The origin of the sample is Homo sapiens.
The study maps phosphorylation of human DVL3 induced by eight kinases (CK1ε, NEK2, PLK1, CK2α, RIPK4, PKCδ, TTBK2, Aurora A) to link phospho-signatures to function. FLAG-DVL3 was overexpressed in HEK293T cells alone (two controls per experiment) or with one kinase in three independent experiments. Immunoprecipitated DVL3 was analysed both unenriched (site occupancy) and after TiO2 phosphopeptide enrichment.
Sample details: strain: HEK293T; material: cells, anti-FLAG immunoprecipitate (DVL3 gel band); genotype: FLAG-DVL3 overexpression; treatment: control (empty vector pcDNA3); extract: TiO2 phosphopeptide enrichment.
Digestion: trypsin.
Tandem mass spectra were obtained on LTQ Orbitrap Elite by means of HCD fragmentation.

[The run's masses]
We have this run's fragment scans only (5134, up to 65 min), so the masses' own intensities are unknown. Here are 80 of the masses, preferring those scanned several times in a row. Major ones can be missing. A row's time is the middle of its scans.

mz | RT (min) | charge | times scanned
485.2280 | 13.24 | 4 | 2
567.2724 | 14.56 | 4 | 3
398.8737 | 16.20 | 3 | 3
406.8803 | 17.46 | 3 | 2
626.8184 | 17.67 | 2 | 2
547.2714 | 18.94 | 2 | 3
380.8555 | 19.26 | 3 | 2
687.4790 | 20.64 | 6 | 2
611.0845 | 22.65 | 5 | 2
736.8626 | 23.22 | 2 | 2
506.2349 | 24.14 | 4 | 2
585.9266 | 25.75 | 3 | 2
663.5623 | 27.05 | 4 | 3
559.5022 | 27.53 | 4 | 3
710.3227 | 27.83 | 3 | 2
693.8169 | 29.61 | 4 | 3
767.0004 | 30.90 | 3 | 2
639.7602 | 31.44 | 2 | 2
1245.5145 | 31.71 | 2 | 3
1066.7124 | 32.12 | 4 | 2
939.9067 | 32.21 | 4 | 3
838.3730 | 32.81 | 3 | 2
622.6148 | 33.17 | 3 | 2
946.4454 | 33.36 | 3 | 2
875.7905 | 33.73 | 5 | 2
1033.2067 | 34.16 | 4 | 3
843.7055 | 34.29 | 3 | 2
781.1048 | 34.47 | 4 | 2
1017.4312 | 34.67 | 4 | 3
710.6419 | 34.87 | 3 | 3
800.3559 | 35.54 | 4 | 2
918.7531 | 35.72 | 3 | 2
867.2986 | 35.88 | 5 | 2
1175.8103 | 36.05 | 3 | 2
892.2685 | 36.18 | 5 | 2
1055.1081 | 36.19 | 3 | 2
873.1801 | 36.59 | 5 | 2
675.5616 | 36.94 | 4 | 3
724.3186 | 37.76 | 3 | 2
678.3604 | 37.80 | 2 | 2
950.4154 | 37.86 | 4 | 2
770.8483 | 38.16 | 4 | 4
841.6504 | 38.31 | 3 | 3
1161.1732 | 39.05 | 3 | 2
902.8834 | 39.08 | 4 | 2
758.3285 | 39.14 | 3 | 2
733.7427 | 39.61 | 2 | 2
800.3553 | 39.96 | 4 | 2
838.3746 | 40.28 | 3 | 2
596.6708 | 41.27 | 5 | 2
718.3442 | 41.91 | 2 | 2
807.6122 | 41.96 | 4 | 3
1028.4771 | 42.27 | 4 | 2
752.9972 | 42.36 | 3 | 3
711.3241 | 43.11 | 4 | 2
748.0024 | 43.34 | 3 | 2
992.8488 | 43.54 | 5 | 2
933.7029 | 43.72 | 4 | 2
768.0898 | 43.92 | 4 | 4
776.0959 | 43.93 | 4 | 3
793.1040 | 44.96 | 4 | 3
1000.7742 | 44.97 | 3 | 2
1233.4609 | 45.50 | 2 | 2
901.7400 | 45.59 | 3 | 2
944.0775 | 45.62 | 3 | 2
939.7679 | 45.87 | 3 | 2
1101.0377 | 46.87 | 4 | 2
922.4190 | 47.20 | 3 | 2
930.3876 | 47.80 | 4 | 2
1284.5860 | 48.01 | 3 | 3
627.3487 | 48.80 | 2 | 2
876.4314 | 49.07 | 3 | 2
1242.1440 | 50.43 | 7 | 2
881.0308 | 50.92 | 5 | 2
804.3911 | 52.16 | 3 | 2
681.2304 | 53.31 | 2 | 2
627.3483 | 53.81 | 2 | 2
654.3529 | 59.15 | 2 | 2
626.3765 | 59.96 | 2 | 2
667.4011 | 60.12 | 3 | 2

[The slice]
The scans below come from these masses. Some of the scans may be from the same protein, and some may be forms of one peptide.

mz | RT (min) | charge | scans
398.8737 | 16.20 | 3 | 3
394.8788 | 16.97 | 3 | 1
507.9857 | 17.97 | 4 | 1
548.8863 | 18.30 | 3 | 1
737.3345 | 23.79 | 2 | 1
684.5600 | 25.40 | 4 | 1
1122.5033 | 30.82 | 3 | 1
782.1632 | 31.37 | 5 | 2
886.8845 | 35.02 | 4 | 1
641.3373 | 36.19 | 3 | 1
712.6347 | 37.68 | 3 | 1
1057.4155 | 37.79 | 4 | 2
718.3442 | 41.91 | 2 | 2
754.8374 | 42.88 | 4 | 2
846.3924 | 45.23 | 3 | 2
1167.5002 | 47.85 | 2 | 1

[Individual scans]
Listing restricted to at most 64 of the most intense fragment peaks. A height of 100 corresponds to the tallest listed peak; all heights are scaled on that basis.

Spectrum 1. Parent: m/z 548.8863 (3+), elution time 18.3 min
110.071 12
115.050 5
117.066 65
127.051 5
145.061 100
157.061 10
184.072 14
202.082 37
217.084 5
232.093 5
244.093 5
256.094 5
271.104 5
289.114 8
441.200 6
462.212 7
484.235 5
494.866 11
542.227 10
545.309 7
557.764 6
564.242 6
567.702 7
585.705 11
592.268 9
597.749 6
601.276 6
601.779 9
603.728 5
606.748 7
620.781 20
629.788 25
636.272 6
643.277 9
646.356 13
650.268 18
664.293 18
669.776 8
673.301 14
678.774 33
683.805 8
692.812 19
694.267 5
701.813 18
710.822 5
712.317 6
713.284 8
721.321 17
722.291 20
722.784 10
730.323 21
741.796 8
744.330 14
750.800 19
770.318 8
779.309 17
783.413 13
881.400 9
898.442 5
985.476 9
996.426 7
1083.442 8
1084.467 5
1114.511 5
Peptide call: SGGSGSESDHTTRSS[+79.9663]L (40%); SGGSGSESDHTT[+79.9663]RSSL (30%); SGGSGSESDHTTRS[+79.9663]SL (25%)
Identified fragments under the best match: 542.227 y4, 643.277 y5, 744.330 y6, 881.400 y7, 441.200 y7(2+), 996.426 y8, 1083.442 y9, 606.748 y10(2+), 650.268 y11(2+), 678.774 y12(2+), 722.291 y13(2+), 750.800 y14(2+), 779.309 y15(2+), 145.061 b2, 202.082 b3, 289.114 b4, 545.309 y5-H3PO4, 646.356 y6-H3PO4, 783.413 y7-H3PO4, 898.442 y8-H3PO4, 985.476 y9-H3PO4, 1114.511 y10-H3PO4, 557.764 y10-H3PO4(2+), 597.749 y10-H2O(2+), 601.276 y11-H3PO4(2+), 629.788 y12-H3PO4(2+), 669.776 y12-H2O(2+), 673.301 y13-H3PO4(2+), 713.284 y13-H2O(2+), 701.813 y14-H3PO4(2+), 741.796 y14-H2O(2+), 730.323 y15-H3PO4(2+), 770.318 y15-H2O(2+), 127.051 b2-H2O, 184.072 b3-H2O, 271.104 b4-H2O, 117.066 a2, 115.050 GG internal, 217.084 SE internal, 232.093 SGS internal, 110.071 imm(H), 601.779 y11-H3PO4(2+) 13C

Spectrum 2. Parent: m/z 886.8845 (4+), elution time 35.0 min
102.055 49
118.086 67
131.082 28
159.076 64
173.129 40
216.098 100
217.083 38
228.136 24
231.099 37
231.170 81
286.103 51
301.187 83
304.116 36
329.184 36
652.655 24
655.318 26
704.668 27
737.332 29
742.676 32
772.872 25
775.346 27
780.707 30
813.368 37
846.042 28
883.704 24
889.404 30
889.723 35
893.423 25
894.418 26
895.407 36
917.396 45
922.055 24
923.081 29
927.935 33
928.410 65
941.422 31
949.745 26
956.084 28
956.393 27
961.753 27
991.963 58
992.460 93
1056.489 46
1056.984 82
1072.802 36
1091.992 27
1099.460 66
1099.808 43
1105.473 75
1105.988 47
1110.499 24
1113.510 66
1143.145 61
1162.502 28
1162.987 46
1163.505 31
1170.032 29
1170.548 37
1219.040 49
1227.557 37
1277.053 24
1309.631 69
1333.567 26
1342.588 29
Peptide call: TGGIGDSRPPSFHPHAGGGS[+79.9663]QENLDNDTETDSLV (90%)
Identified fragments: 118.086 y1, 231.170 y2, 1072.802 y30(3+), 1110.499 y31(3+), 159.076 b2, 216.098 b3, 329.184 b4, 1309.631 b13, 655.318 b13(2+), 893.423 b19(2+), 1105.473 b22(2+), 737.332 b22(3+), 1162.502 b23(2+), 775.346 b23(3+), 1219.040 b24(2+), 1333.567 b26(2+), 1143.145 b33(3+), 927.935 b20-H3PO4(2+), 991.963 b21-H3PO4(2+), 1056.489 b22-H3PO4(2+), 1113.510 b23-H3PO4(2+), 1170.032 b24-H3PO4(2+), 1227.557 b25-H3PO4(2+), 131.082 a2, 301.187 a4, 217.083 DT internal, 228.136 NL internal, 231.099 TE internal, 286.103 TDS-H2O internal, 304.116 TDS internal, 102.055 imm(E), 992.460 b21-H3PO4(2+) 13C, 1056.984 b22-H3PO4(2+) 13C

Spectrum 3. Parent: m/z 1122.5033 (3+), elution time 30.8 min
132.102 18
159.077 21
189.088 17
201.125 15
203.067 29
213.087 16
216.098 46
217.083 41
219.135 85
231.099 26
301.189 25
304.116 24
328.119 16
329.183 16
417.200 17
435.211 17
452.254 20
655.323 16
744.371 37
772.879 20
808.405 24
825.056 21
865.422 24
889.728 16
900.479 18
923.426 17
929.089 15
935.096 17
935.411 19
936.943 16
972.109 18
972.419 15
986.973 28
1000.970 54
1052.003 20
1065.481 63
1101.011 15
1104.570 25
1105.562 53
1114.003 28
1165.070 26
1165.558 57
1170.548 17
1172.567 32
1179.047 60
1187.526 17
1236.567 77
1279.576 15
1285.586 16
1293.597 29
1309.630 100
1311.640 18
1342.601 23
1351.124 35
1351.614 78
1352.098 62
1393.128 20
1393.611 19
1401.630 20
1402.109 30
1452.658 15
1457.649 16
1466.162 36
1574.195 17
Compared with scan 2, the neutral mass is about 179.02 Da lighter. Recurring here: that scan's b2, b3, b4, b13 and b13(2+).
Peptide call: TGGIGDSRPPSFHPHAGGGSQENLDNDTETDSL (99%)
Identified fragments: 132.102 y1, 219.135 y2, 435.211 y4, 159.077 b2, 216.098 b3, 329.183 b4, 744.371 b8, 1172.567 b12, 1309.630 b13, 655.323 b13(2+), 936.943 b20(2+), 1000.970 b21(2+), 1065.481 b22(2+), 1179.047 b24(2+), 1236.567 b25(2+), 1293.597 b26(2+), 1351.124 b27(2+), 1401.630 b28(2+), 1466.162 b29(2+), 1574.195 b31(2+), 201.125 y2-H2O, 417.200 y4-H2O, 1114.003 b23-NH3(2+), 1170.548 b24-NH3(2+), 1342.601 b27-NH3(2+), 1393.128 b28-NH3(2+), 1457.649 b29-NH3(2+), 301.189 a4, 189.088 DT-CO internal, 203.067 DS internal, 213.087 TE-H2O internal, 217.083 DT internal, 231.099 TE internal, 304.116 TDS internal

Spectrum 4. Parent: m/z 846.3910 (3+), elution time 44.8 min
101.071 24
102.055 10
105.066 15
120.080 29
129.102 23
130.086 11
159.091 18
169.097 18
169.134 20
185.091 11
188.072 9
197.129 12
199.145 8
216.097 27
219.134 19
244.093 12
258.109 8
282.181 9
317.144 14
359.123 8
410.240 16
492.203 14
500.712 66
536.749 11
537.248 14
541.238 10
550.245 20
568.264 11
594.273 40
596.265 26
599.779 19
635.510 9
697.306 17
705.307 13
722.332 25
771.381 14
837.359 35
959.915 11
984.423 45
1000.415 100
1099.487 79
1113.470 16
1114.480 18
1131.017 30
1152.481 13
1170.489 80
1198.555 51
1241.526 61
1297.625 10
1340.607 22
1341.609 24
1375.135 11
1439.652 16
Peptide call: not identified

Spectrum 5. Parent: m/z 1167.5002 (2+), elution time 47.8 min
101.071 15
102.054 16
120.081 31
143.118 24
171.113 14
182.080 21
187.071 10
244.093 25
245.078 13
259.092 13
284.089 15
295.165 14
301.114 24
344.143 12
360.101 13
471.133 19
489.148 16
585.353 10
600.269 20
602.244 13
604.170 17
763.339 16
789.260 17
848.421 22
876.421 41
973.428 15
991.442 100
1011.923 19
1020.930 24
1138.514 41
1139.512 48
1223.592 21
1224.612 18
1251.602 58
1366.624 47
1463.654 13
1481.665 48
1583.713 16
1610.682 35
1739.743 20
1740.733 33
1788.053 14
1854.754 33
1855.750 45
Peptide call: EAQRDYLDFLDDEEDQGIY (99%)
Identified fragments: 182.080 y1, 295.165 y2, 600.269 b5, 763.339 b6, 876.421 b7, 991.442 b8, 1138.514 b9, 1251.602 b10, 1366.624 b11, 1481.665 b12, 1610.682 b13, 1739.743 b14, 1854.754 b15, 973.428 b8-H2O, 1463.654 b12-H2O, 1011.923 b17-NH3(2+), 102.054 a1, 848.421 a7, 143.118 GI-CO internal, 171.113 GI internal, 244.093 DQ internal, 245.078 DE internal, 259.092 EE internal, 301.114 DQG internal, 344.143 LDD internal, 360.101 DDE internal, 489.148 DDEE internal, 101.071 imm(Q), 120.081 imm(F), 1139.512 b9 13C, 1740.733 b14 13C, 1855.750 b15 13C

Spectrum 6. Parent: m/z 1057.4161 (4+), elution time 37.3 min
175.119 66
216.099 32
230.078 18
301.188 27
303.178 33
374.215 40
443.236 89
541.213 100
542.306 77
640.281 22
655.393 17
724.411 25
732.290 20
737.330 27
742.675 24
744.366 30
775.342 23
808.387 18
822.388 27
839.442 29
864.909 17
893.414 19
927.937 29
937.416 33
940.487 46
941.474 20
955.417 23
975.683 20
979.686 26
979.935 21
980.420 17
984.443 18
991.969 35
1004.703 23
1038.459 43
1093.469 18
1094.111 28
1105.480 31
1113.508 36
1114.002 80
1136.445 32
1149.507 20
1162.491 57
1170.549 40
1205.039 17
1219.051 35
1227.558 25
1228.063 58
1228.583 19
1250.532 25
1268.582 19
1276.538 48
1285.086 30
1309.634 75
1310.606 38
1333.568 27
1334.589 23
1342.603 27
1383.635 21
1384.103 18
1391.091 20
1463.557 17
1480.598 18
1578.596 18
Relative to scan 2, the neutral mass is about 682.13 Da heavier. The peaks in common include that scan's b13, b19(2+), b22(2+), b22(3+), b23(2+), b23(3+), b24(2+) and b26(2+).
Peptide call: TGGIGDSRPPSFHPHAGGGS[+79.9663]QENLDNDT[+79.9663]ETDS[+79.9663]LVS[+79.9663]AQR (95%)
Identified fragments: 175.119 y1, 303.178 y2, 374.215 y3, 541.213 y4, 640.281 y5, 1136.445 y9, 216.099 b3, 744.366 b8, 1309.634 b13, 864.909 b18(2+), 893.414 b19(2+), 1105.480 b22(2+), 737.330 b22(3+), 1162.491 b23(2+), 775.342 b23(3+), 1219.051 b24(2+), 1276.538 b25(2+), 1333.568 b26(2+), 1391.091 b27(2+), 443.236 y4-H3PO4, 542.306 y5-H3PO4, 655.393 y6-H3PO4, 822.388 y7-H3PO4, 937.416 y8-H3PO4, 1038.459 y9-H3PO4, 1463.557 y12-H3PO4, 732.290 y12-H3PO4(2+), 927.937 b20-H3PO4(2+), 991.969 b21-H3PO4(2+), 1113.508 b23-H3PO4(2+), 1227.558 b25-H3PO4(2+), 230.078 DN internal, 1114.002 b23-H3PO4(2+) 13C, 1228.063 b25-H3PO4(2+) 13C

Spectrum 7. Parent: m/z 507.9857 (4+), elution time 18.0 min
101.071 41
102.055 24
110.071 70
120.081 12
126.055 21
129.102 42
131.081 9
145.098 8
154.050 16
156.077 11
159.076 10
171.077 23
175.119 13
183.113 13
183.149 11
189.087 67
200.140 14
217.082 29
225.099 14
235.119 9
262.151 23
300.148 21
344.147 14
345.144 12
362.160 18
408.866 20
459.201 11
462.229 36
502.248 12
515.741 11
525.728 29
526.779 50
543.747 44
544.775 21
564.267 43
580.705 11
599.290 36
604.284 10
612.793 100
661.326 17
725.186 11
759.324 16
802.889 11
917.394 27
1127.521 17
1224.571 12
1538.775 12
Peptide call: SEQVSHHPPISAC[+57.0215]HAESR (99%)
Identified fragments: 175.119 y1, 262.151 y2, 462.229 y4, 599.290 y5, 300.148 y5(2+), 759.324 y6, 917.394 y8, 459.201 y8(2+), 515.741 y9(2+), 1127.521 y10, 564.267 y10(2+), 1224.571 y11, 612.793 y11(2+), 408.866 y11(3+), 217.082 b2, 345.144 b3, 604.284 y11-NH3(2+), 189.087 a2, 131.081 SA-CO internal, 159.076 SA internal, 225.099 SH internal, 235.119 HP internal, 344.147 SHH-H2O internal, 362.160 SHH internal, 101.071 imm(Q), 102.055 imm(E), 110.071 imm(H)

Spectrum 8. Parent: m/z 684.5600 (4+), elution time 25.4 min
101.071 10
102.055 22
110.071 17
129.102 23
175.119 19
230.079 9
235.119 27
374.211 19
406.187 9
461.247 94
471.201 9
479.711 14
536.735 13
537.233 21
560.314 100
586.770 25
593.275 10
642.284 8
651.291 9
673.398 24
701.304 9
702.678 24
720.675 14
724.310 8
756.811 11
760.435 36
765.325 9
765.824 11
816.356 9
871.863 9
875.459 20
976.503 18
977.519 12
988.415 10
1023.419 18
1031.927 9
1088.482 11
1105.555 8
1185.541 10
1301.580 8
Peptide call: HPHAGGGSQENLDNDTETDSLVSAQR (99%)
Identified fragments: 175.119 y1, 374.211 y3, 461.247 y4, 560.314 y5, 673.398 y6, 760.435 y7, 875.459 y8, 976.503 y9, 1105.555 y10, 235.119 b2, 701.304 b8, 479.711 b10(2+), 536.735 b11(2+), 1185.541 b12, 593.275 b12(2+), 765.325 b15(2+), 988.415 b19(2+), 1031.927 b20(2+), 1088.482 b21(2+), 406.187 b9-H2O(2+), 471.201 b10-NH3(2+), 642.284 b13-NH3(2+), 756.811 b15-NH3(2+), 871.863 b17-NH3(2+), 1023.419 b20-NH3(2+), 230.079 DN internal, 101.071 imm(Q), 102.055 imm(E), 110.071 imm(H), 765.824 b15(2+) 13C

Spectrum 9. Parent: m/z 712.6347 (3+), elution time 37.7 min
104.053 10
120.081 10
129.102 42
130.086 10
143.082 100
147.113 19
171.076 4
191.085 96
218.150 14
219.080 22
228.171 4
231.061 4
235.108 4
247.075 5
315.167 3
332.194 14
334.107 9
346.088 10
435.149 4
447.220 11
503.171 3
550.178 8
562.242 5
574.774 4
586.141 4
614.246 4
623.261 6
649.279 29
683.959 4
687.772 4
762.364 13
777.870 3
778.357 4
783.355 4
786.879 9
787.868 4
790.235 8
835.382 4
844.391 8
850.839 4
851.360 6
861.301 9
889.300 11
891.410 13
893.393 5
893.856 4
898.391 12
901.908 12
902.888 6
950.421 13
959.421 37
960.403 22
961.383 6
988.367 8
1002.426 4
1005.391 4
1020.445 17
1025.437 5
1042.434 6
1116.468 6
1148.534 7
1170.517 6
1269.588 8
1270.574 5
Peptide call: SMDDDFGVVKEEISDDNAK with a sodium ion in place of a proton (+21.982 Da); the site is not settled (90%)
Identified fragments: 147.113 y1, 218.150 y2, 332.194 y3, 447.220 y4, 562.242 y5, 649.279 y6, 762.364 y7, 891.410 y8, 1020.445 y9, 1148.534 y10, 574.774 y10(2+), 844.391 y15(2+), 901.908 y16(2+), 959.421 y17(2+), 219.080 b2, 334.107 b3, 586.141 b5, 790.235 b7, 889.300 b8, 988.367 b9, 1116.468 b10, 623.261 b11(2+), 687.772 b12(2+), 129.102 y1-H2O, 130.086 y1-NH3, 315.167 y3-NH3, 1002.426 y9-H2O, 835.382 y15-H2O(2+), 893.393 y16-NH3(2+), 950.421 y17-H2O(2+), 614.246 b11-H2O(2+), 893.856 b16-H2O(2+), 191.085 a2, 861.301 a8, 228.171 VK internal, 231.061 DD internal, 247.075 MD internal, 104.053 imm(M), 120.081 imm(F)

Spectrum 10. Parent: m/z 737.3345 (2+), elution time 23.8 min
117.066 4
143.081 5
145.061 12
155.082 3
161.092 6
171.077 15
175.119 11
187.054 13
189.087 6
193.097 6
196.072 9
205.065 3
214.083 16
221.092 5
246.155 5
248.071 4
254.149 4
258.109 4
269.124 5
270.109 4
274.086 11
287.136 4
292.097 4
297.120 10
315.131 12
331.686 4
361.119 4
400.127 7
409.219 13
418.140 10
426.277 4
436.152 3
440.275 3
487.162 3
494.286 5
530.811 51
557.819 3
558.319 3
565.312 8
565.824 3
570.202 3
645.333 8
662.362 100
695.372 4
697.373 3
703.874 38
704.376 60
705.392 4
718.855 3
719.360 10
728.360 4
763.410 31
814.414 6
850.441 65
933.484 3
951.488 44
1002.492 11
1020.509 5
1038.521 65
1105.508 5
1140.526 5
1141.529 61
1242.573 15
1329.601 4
Peptide call: SSTC[+57.0215]STSTPGVYAR (95%); STSC[+57.0215]STSTPGVYAR (5%)
Identified fragments under the best match: 175.119 y1, 246.155 y2, 409.219 y3, 565.312 y5, 662.362 y6, 763.410 y7, 850.441 y8, 951.488 y9, 1038.521 y10, 436.152 b4, 645.333 y6-NH3, 933.484 y9-H2O, 1020.509 y10-H2O, 258.109 b3-H2O, 418.140 b4-H2O, 155.082 PG internal, 161.092 ST-CO internal, 171.077 ST-H2O internal, 189.087 ST internal, 248.071 C[+57.0215]S internal, 254.149 PGV internal

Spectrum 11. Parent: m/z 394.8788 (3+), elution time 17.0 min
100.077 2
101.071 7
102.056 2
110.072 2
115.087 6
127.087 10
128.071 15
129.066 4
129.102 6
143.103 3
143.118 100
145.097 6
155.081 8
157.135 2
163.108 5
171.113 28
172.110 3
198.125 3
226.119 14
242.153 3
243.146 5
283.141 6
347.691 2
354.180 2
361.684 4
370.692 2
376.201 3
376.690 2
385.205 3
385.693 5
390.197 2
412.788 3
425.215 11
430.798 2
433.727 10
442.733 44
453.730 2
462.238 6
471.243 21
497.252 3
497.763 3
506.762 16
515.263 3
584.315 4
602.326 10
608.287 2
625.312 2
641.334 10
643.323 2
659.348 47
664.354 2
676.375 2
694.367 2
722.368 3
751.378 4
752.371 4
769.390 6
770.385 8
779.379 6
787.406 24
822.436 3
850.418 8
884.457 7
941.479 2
Peptide call: LGAGPQGAQEVR (99%)
Identified fragments: 602.326 y5, 659.348 y6, 787.406 y7, 884.457 y8, 442.733 y8(2+), 941.479 y9, 471.243 y9(2+), 506.762 y10(2+), 171.113 b2, 242.153 b3, 584.315 y5-H2O, 641.334 y6-H2O, 769.390 y7-H2O, 770.385 y7-NH3, 385.205 y7-H2O(2+), 385.693 y7-NH3(2+), 433.727 y8-H2O(2+), 462.238 y9-H2O(2+), 143.118 a2, 127.087 GP-CO internal, 129.066 GA internal, 155.081 GP internal, 198.125 PQ-CO internal, 226.119 PQ internal, 283.141 GPQ internal, 354.180 AGPQ internal, 101.071 imm(Q), 102.056 imm(E)

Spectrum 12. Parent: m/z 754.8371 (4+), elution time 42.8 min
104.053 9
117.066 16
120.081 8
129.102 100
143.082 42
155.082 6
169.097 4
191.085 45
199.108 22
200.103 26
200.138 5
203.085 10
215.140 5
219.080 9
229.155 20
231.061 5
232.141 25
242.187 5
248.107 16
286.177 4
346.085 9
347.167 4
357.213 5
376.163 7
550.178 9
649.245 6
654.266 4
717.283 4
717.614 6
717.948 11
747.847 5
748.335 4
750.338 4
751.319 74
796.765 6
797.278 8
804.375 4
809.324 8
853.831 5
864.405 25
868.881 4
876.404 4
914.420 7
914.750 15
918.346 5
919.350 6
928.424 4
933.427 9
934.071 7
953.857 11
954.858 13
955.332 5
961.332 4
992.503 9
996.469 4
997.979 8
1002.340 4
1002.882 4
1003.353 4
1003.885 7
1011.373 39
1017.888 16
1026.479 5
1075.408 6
Peptide call: SM[+15.9949]DQDFGVVKEEISDDNARLPC[+57.0215]FN[+0.9840]GR (85%); none of these (15%)
Identified fragments: 232.141 y2, 347.167 y3, 654.266 y5, 751.319 y6, 376.163 y6(2+), 864.405 y7, 797.278 b7, 747.847 b13(2+), 750.338 precursor-H2O(4+), 357.213 VKE internal, 104.053 imm(M), 120.081 imm(F)

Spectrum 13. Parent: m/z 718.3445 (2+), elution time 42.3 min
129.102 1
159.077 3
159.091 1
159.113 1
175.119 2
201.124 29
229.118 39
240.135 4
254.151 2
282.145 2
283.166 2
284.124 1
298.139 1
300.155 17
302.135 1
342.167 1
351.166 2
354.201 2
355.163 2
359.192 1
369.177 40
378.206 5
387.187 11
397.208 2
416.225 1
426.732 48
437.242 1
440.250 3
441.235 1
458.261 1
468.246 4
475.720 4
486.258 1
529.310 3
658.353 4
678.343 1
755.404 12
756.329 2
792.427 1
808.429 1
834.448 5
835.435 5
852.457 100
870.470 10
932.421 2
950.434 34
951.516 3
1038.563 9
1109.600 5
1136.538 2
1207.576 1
Peptide call: DLASVPPELTAS[+79.9663]R (55%); DLASVPPELT[+79.9663]ASR (45%)
Identified fragments under the best match: 175.119 y1, 756.329 y6, 950.434 y8, 475.720 y8(2+), 1136.538 y10, 1207.576 y11, 229.118 b2, 300.155 b3, 387.187 b4, 486.258 b5, 416.225 y4-H3PO4, 529.310 y5-H3PO4, 658.353 y6-H3PO4, 755.404 y7-H3PO4, 378.206 y7-H3PO4(2+), 852.457 y8-H3PO4, 932.421 y8-H2O, 426.732 y8-H3PO4(2+), 1038.563 y10-H3PO4, 1109.600 y11-H3PO4, 282.145 b3-H2O, 369.177 b4-H2O, 468.246 b5-H2O, 201.124 a2, 359.192 a4, 458.261 a5, 159.077 AS internal, 437.242 PPEL internal, 441.235 PELT internal

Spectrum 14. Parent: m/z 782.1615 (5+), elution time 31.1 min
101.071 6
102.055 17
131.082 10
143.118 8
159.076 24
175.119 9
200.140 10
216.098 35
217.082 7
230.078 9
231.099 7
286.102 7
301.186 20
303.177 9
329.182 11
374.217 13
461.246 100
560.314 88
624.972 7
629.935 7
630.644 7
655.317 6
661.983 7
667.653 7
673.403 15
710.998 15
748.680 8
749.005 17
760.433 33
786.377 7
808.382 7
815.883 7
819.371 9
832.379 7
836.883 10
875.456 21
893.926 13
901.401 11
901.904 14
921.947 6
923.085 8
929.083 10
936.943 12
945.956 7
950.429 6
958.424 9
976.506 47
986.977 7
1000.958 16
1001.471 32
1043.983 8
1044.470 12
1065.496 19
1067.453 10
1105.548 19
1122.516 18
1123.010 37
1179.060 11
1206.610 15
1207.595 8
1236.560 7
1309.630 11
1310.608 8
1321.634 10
Compared with scan 6, the neutral mass is about 319.86 Da lighter. Shared peaks include scan 6's b3, b13, y1, y2 and y3.
Peptide call: TGGIGDSRPPSFHPHAGGGSQENLDNDTETDSLVSAQR (99%)
Identified fragments: 175.119 y1, 303.177 y2, 374.217 y3, 461.246 y4, 560.314 y5, 673.403 y6, 760.433 y7, 875.456 y8, 976.506 y9, 1105.548 y10, 1206.610 y11, 1321.634 y12, 832.379 y15(2+), 159.076 b2, 216.098 b3, 329.182 b4, 1309.630 b13, 655.317 b13(2+), 936.943 b20(2+), 624.972 b20(3+), 1000.958 b21(2+), 667.653 b21(3+), 1065.496 b22(2+), 1122.516 b23(2+), 748.680 b23(3+), 1179.060 b24(2+), 786.377 b24(3+), 1236.560 b25(2+), 131.082 a2, 301.186 a4, 217.082 DT internal, 230.078 DN internal, 231.099 TE internal, 101.071 imm(Q), 102.055 imm(E), 1123.010 b23(2+) 13C

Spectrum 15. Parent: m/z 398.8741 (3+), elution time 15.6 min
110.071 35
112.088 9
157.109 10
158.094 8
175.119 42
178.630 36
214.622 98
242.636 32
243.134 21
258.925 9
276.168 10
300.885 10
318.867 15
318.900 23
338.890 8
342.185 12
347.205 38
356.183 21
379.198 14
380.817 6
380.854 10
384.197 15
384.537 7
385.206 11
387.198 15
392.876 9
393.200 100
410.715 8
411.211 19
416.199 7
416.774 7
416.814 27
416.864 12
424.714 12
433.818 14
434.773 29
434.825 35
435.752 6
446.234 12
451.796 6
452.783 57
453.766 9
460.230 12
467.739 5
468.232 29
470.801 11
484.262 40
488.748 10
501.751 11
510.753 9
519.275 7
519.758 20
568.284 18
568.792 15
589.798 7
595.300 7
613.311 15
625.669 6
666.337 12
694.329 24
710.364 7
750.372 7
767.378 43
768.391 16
Peptide call: RRDGPEHATR (99%)
Identified fragments: 175.119 y1, 276.168 y2, 347.205 y3, 484.262 y4, 242.636 y4(2+), 613.311 y5, 710.364 y6, 767.378 y7, 384.197 y7(2+), 519.758 y9(2+), 157.109 b2(2+), 214.622 b3(2+), 243.134 b4(2+), 356.183 b6(2+), 424.714 b7(2+), 460.230 b8(2+), 510.753 b9(2+), 158.094 y1-NH3, 595.300 y5-H2O, 411.211 b3-NH3, 468.232 b4-NH3, 694.329 b6-NH3, 416.199 b7-NH3(2+), 501.751 b9-H2O(2+), 392.876 precursor-H2O(3+), 393.200 precursor-NH3(3+), 110.071 imm(H), 112.088 imm(R-NH3)

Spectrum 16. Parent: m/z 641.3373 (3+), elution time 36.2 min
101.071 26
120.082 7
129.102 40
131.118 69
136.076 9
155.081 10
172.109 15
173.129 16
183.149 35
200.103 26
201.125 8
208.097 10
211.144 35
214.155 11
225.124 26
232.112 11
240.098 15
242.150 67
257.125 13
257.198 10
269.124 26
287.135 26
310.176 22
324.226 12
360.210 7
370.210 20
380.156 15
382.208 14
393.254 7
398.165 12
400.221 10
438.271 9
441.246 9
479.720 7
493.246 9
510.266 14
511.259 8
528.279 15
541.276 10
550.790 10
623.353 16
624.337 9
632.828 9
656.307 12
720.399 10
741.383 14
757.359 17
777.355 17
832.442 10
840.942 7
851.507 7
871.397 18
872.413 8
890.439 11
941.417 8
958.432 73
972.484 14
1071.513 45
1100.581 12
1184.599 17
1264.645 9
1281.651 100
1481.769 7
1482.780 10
Peptide call: unassigned

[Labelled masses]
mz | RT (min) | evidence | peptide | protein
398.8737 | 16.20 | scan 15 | RRDGPEHATR | DVL3
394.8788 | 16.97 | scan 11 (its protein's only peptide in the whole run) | LGAGPQGAQEVR | RPS6KA4 (rests on one peptide)
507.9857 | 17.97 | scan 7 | SEQVSHHPPISAC[+57.0215]HAESR | OSBPL3
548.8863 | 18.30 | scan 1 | SGGSGSESDHTTRSS[+79.9663]L (site uncertain) | DVL3
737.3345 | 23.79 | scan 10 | SSTC[+57.0215]STSTPGVYAR | Chymotrypsinogen A (P00766) of Bos taurus, a contaminant
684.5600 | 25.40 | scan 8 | HPHAGGGSQENLDNDTETDSLVSAQR | DVL3
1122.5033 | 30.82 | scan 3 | TGGIGDSRPPSFHPHAGGGSQENLDNDTETDSL | DVL3
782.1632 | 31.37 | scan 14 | TGGIGDSRPPSFHPHAGGGSQENLDNDTETDSLVSAQR | DVL3
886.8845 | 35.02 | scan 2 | TGGIGDSRPPSFHPHAGGGS[+79.9663]QENLDNDTETDSLV | DVL3
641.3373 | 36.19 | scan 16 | unassigned | -
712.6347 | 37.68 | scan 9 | SMDDDFGVVKEEISDDNAK with a sodium ion in place of a proton (+21.982 Da) (unlocalised) | DVL3
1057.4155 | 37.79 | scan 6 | TGGIGDSRPPSFHPHAGGGS[+79.9663]QENLDNDT[+79.9663]ETDS[+79.9663]LVS[+79.9663]AQR | DVL3
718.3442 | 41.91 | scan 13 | DLASVPPELTAS[+79.9663]R (site uncertain) | DVL3
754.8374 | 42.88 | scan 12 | SM[+15.9949]DQDFGVVKEEISDDNARLPC[+57.0215]FN[+0.9840]GR | DVL2
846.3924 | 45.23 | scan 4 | unassigned | -
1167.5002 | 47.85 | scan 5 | EAQRDYLDFLDDEEDQGIY | MCM3

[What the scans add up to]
- Scans 1, 2, 3, 6, 8, 9, 13, 14 and 15: 8 peptides of Segment polarity protein dishevelled homolog DVL-3 (DVL3, Q92997). These scans cover residues 48-66, 106-143, 148-157, 598-613 and 686-698 of its 716 residues.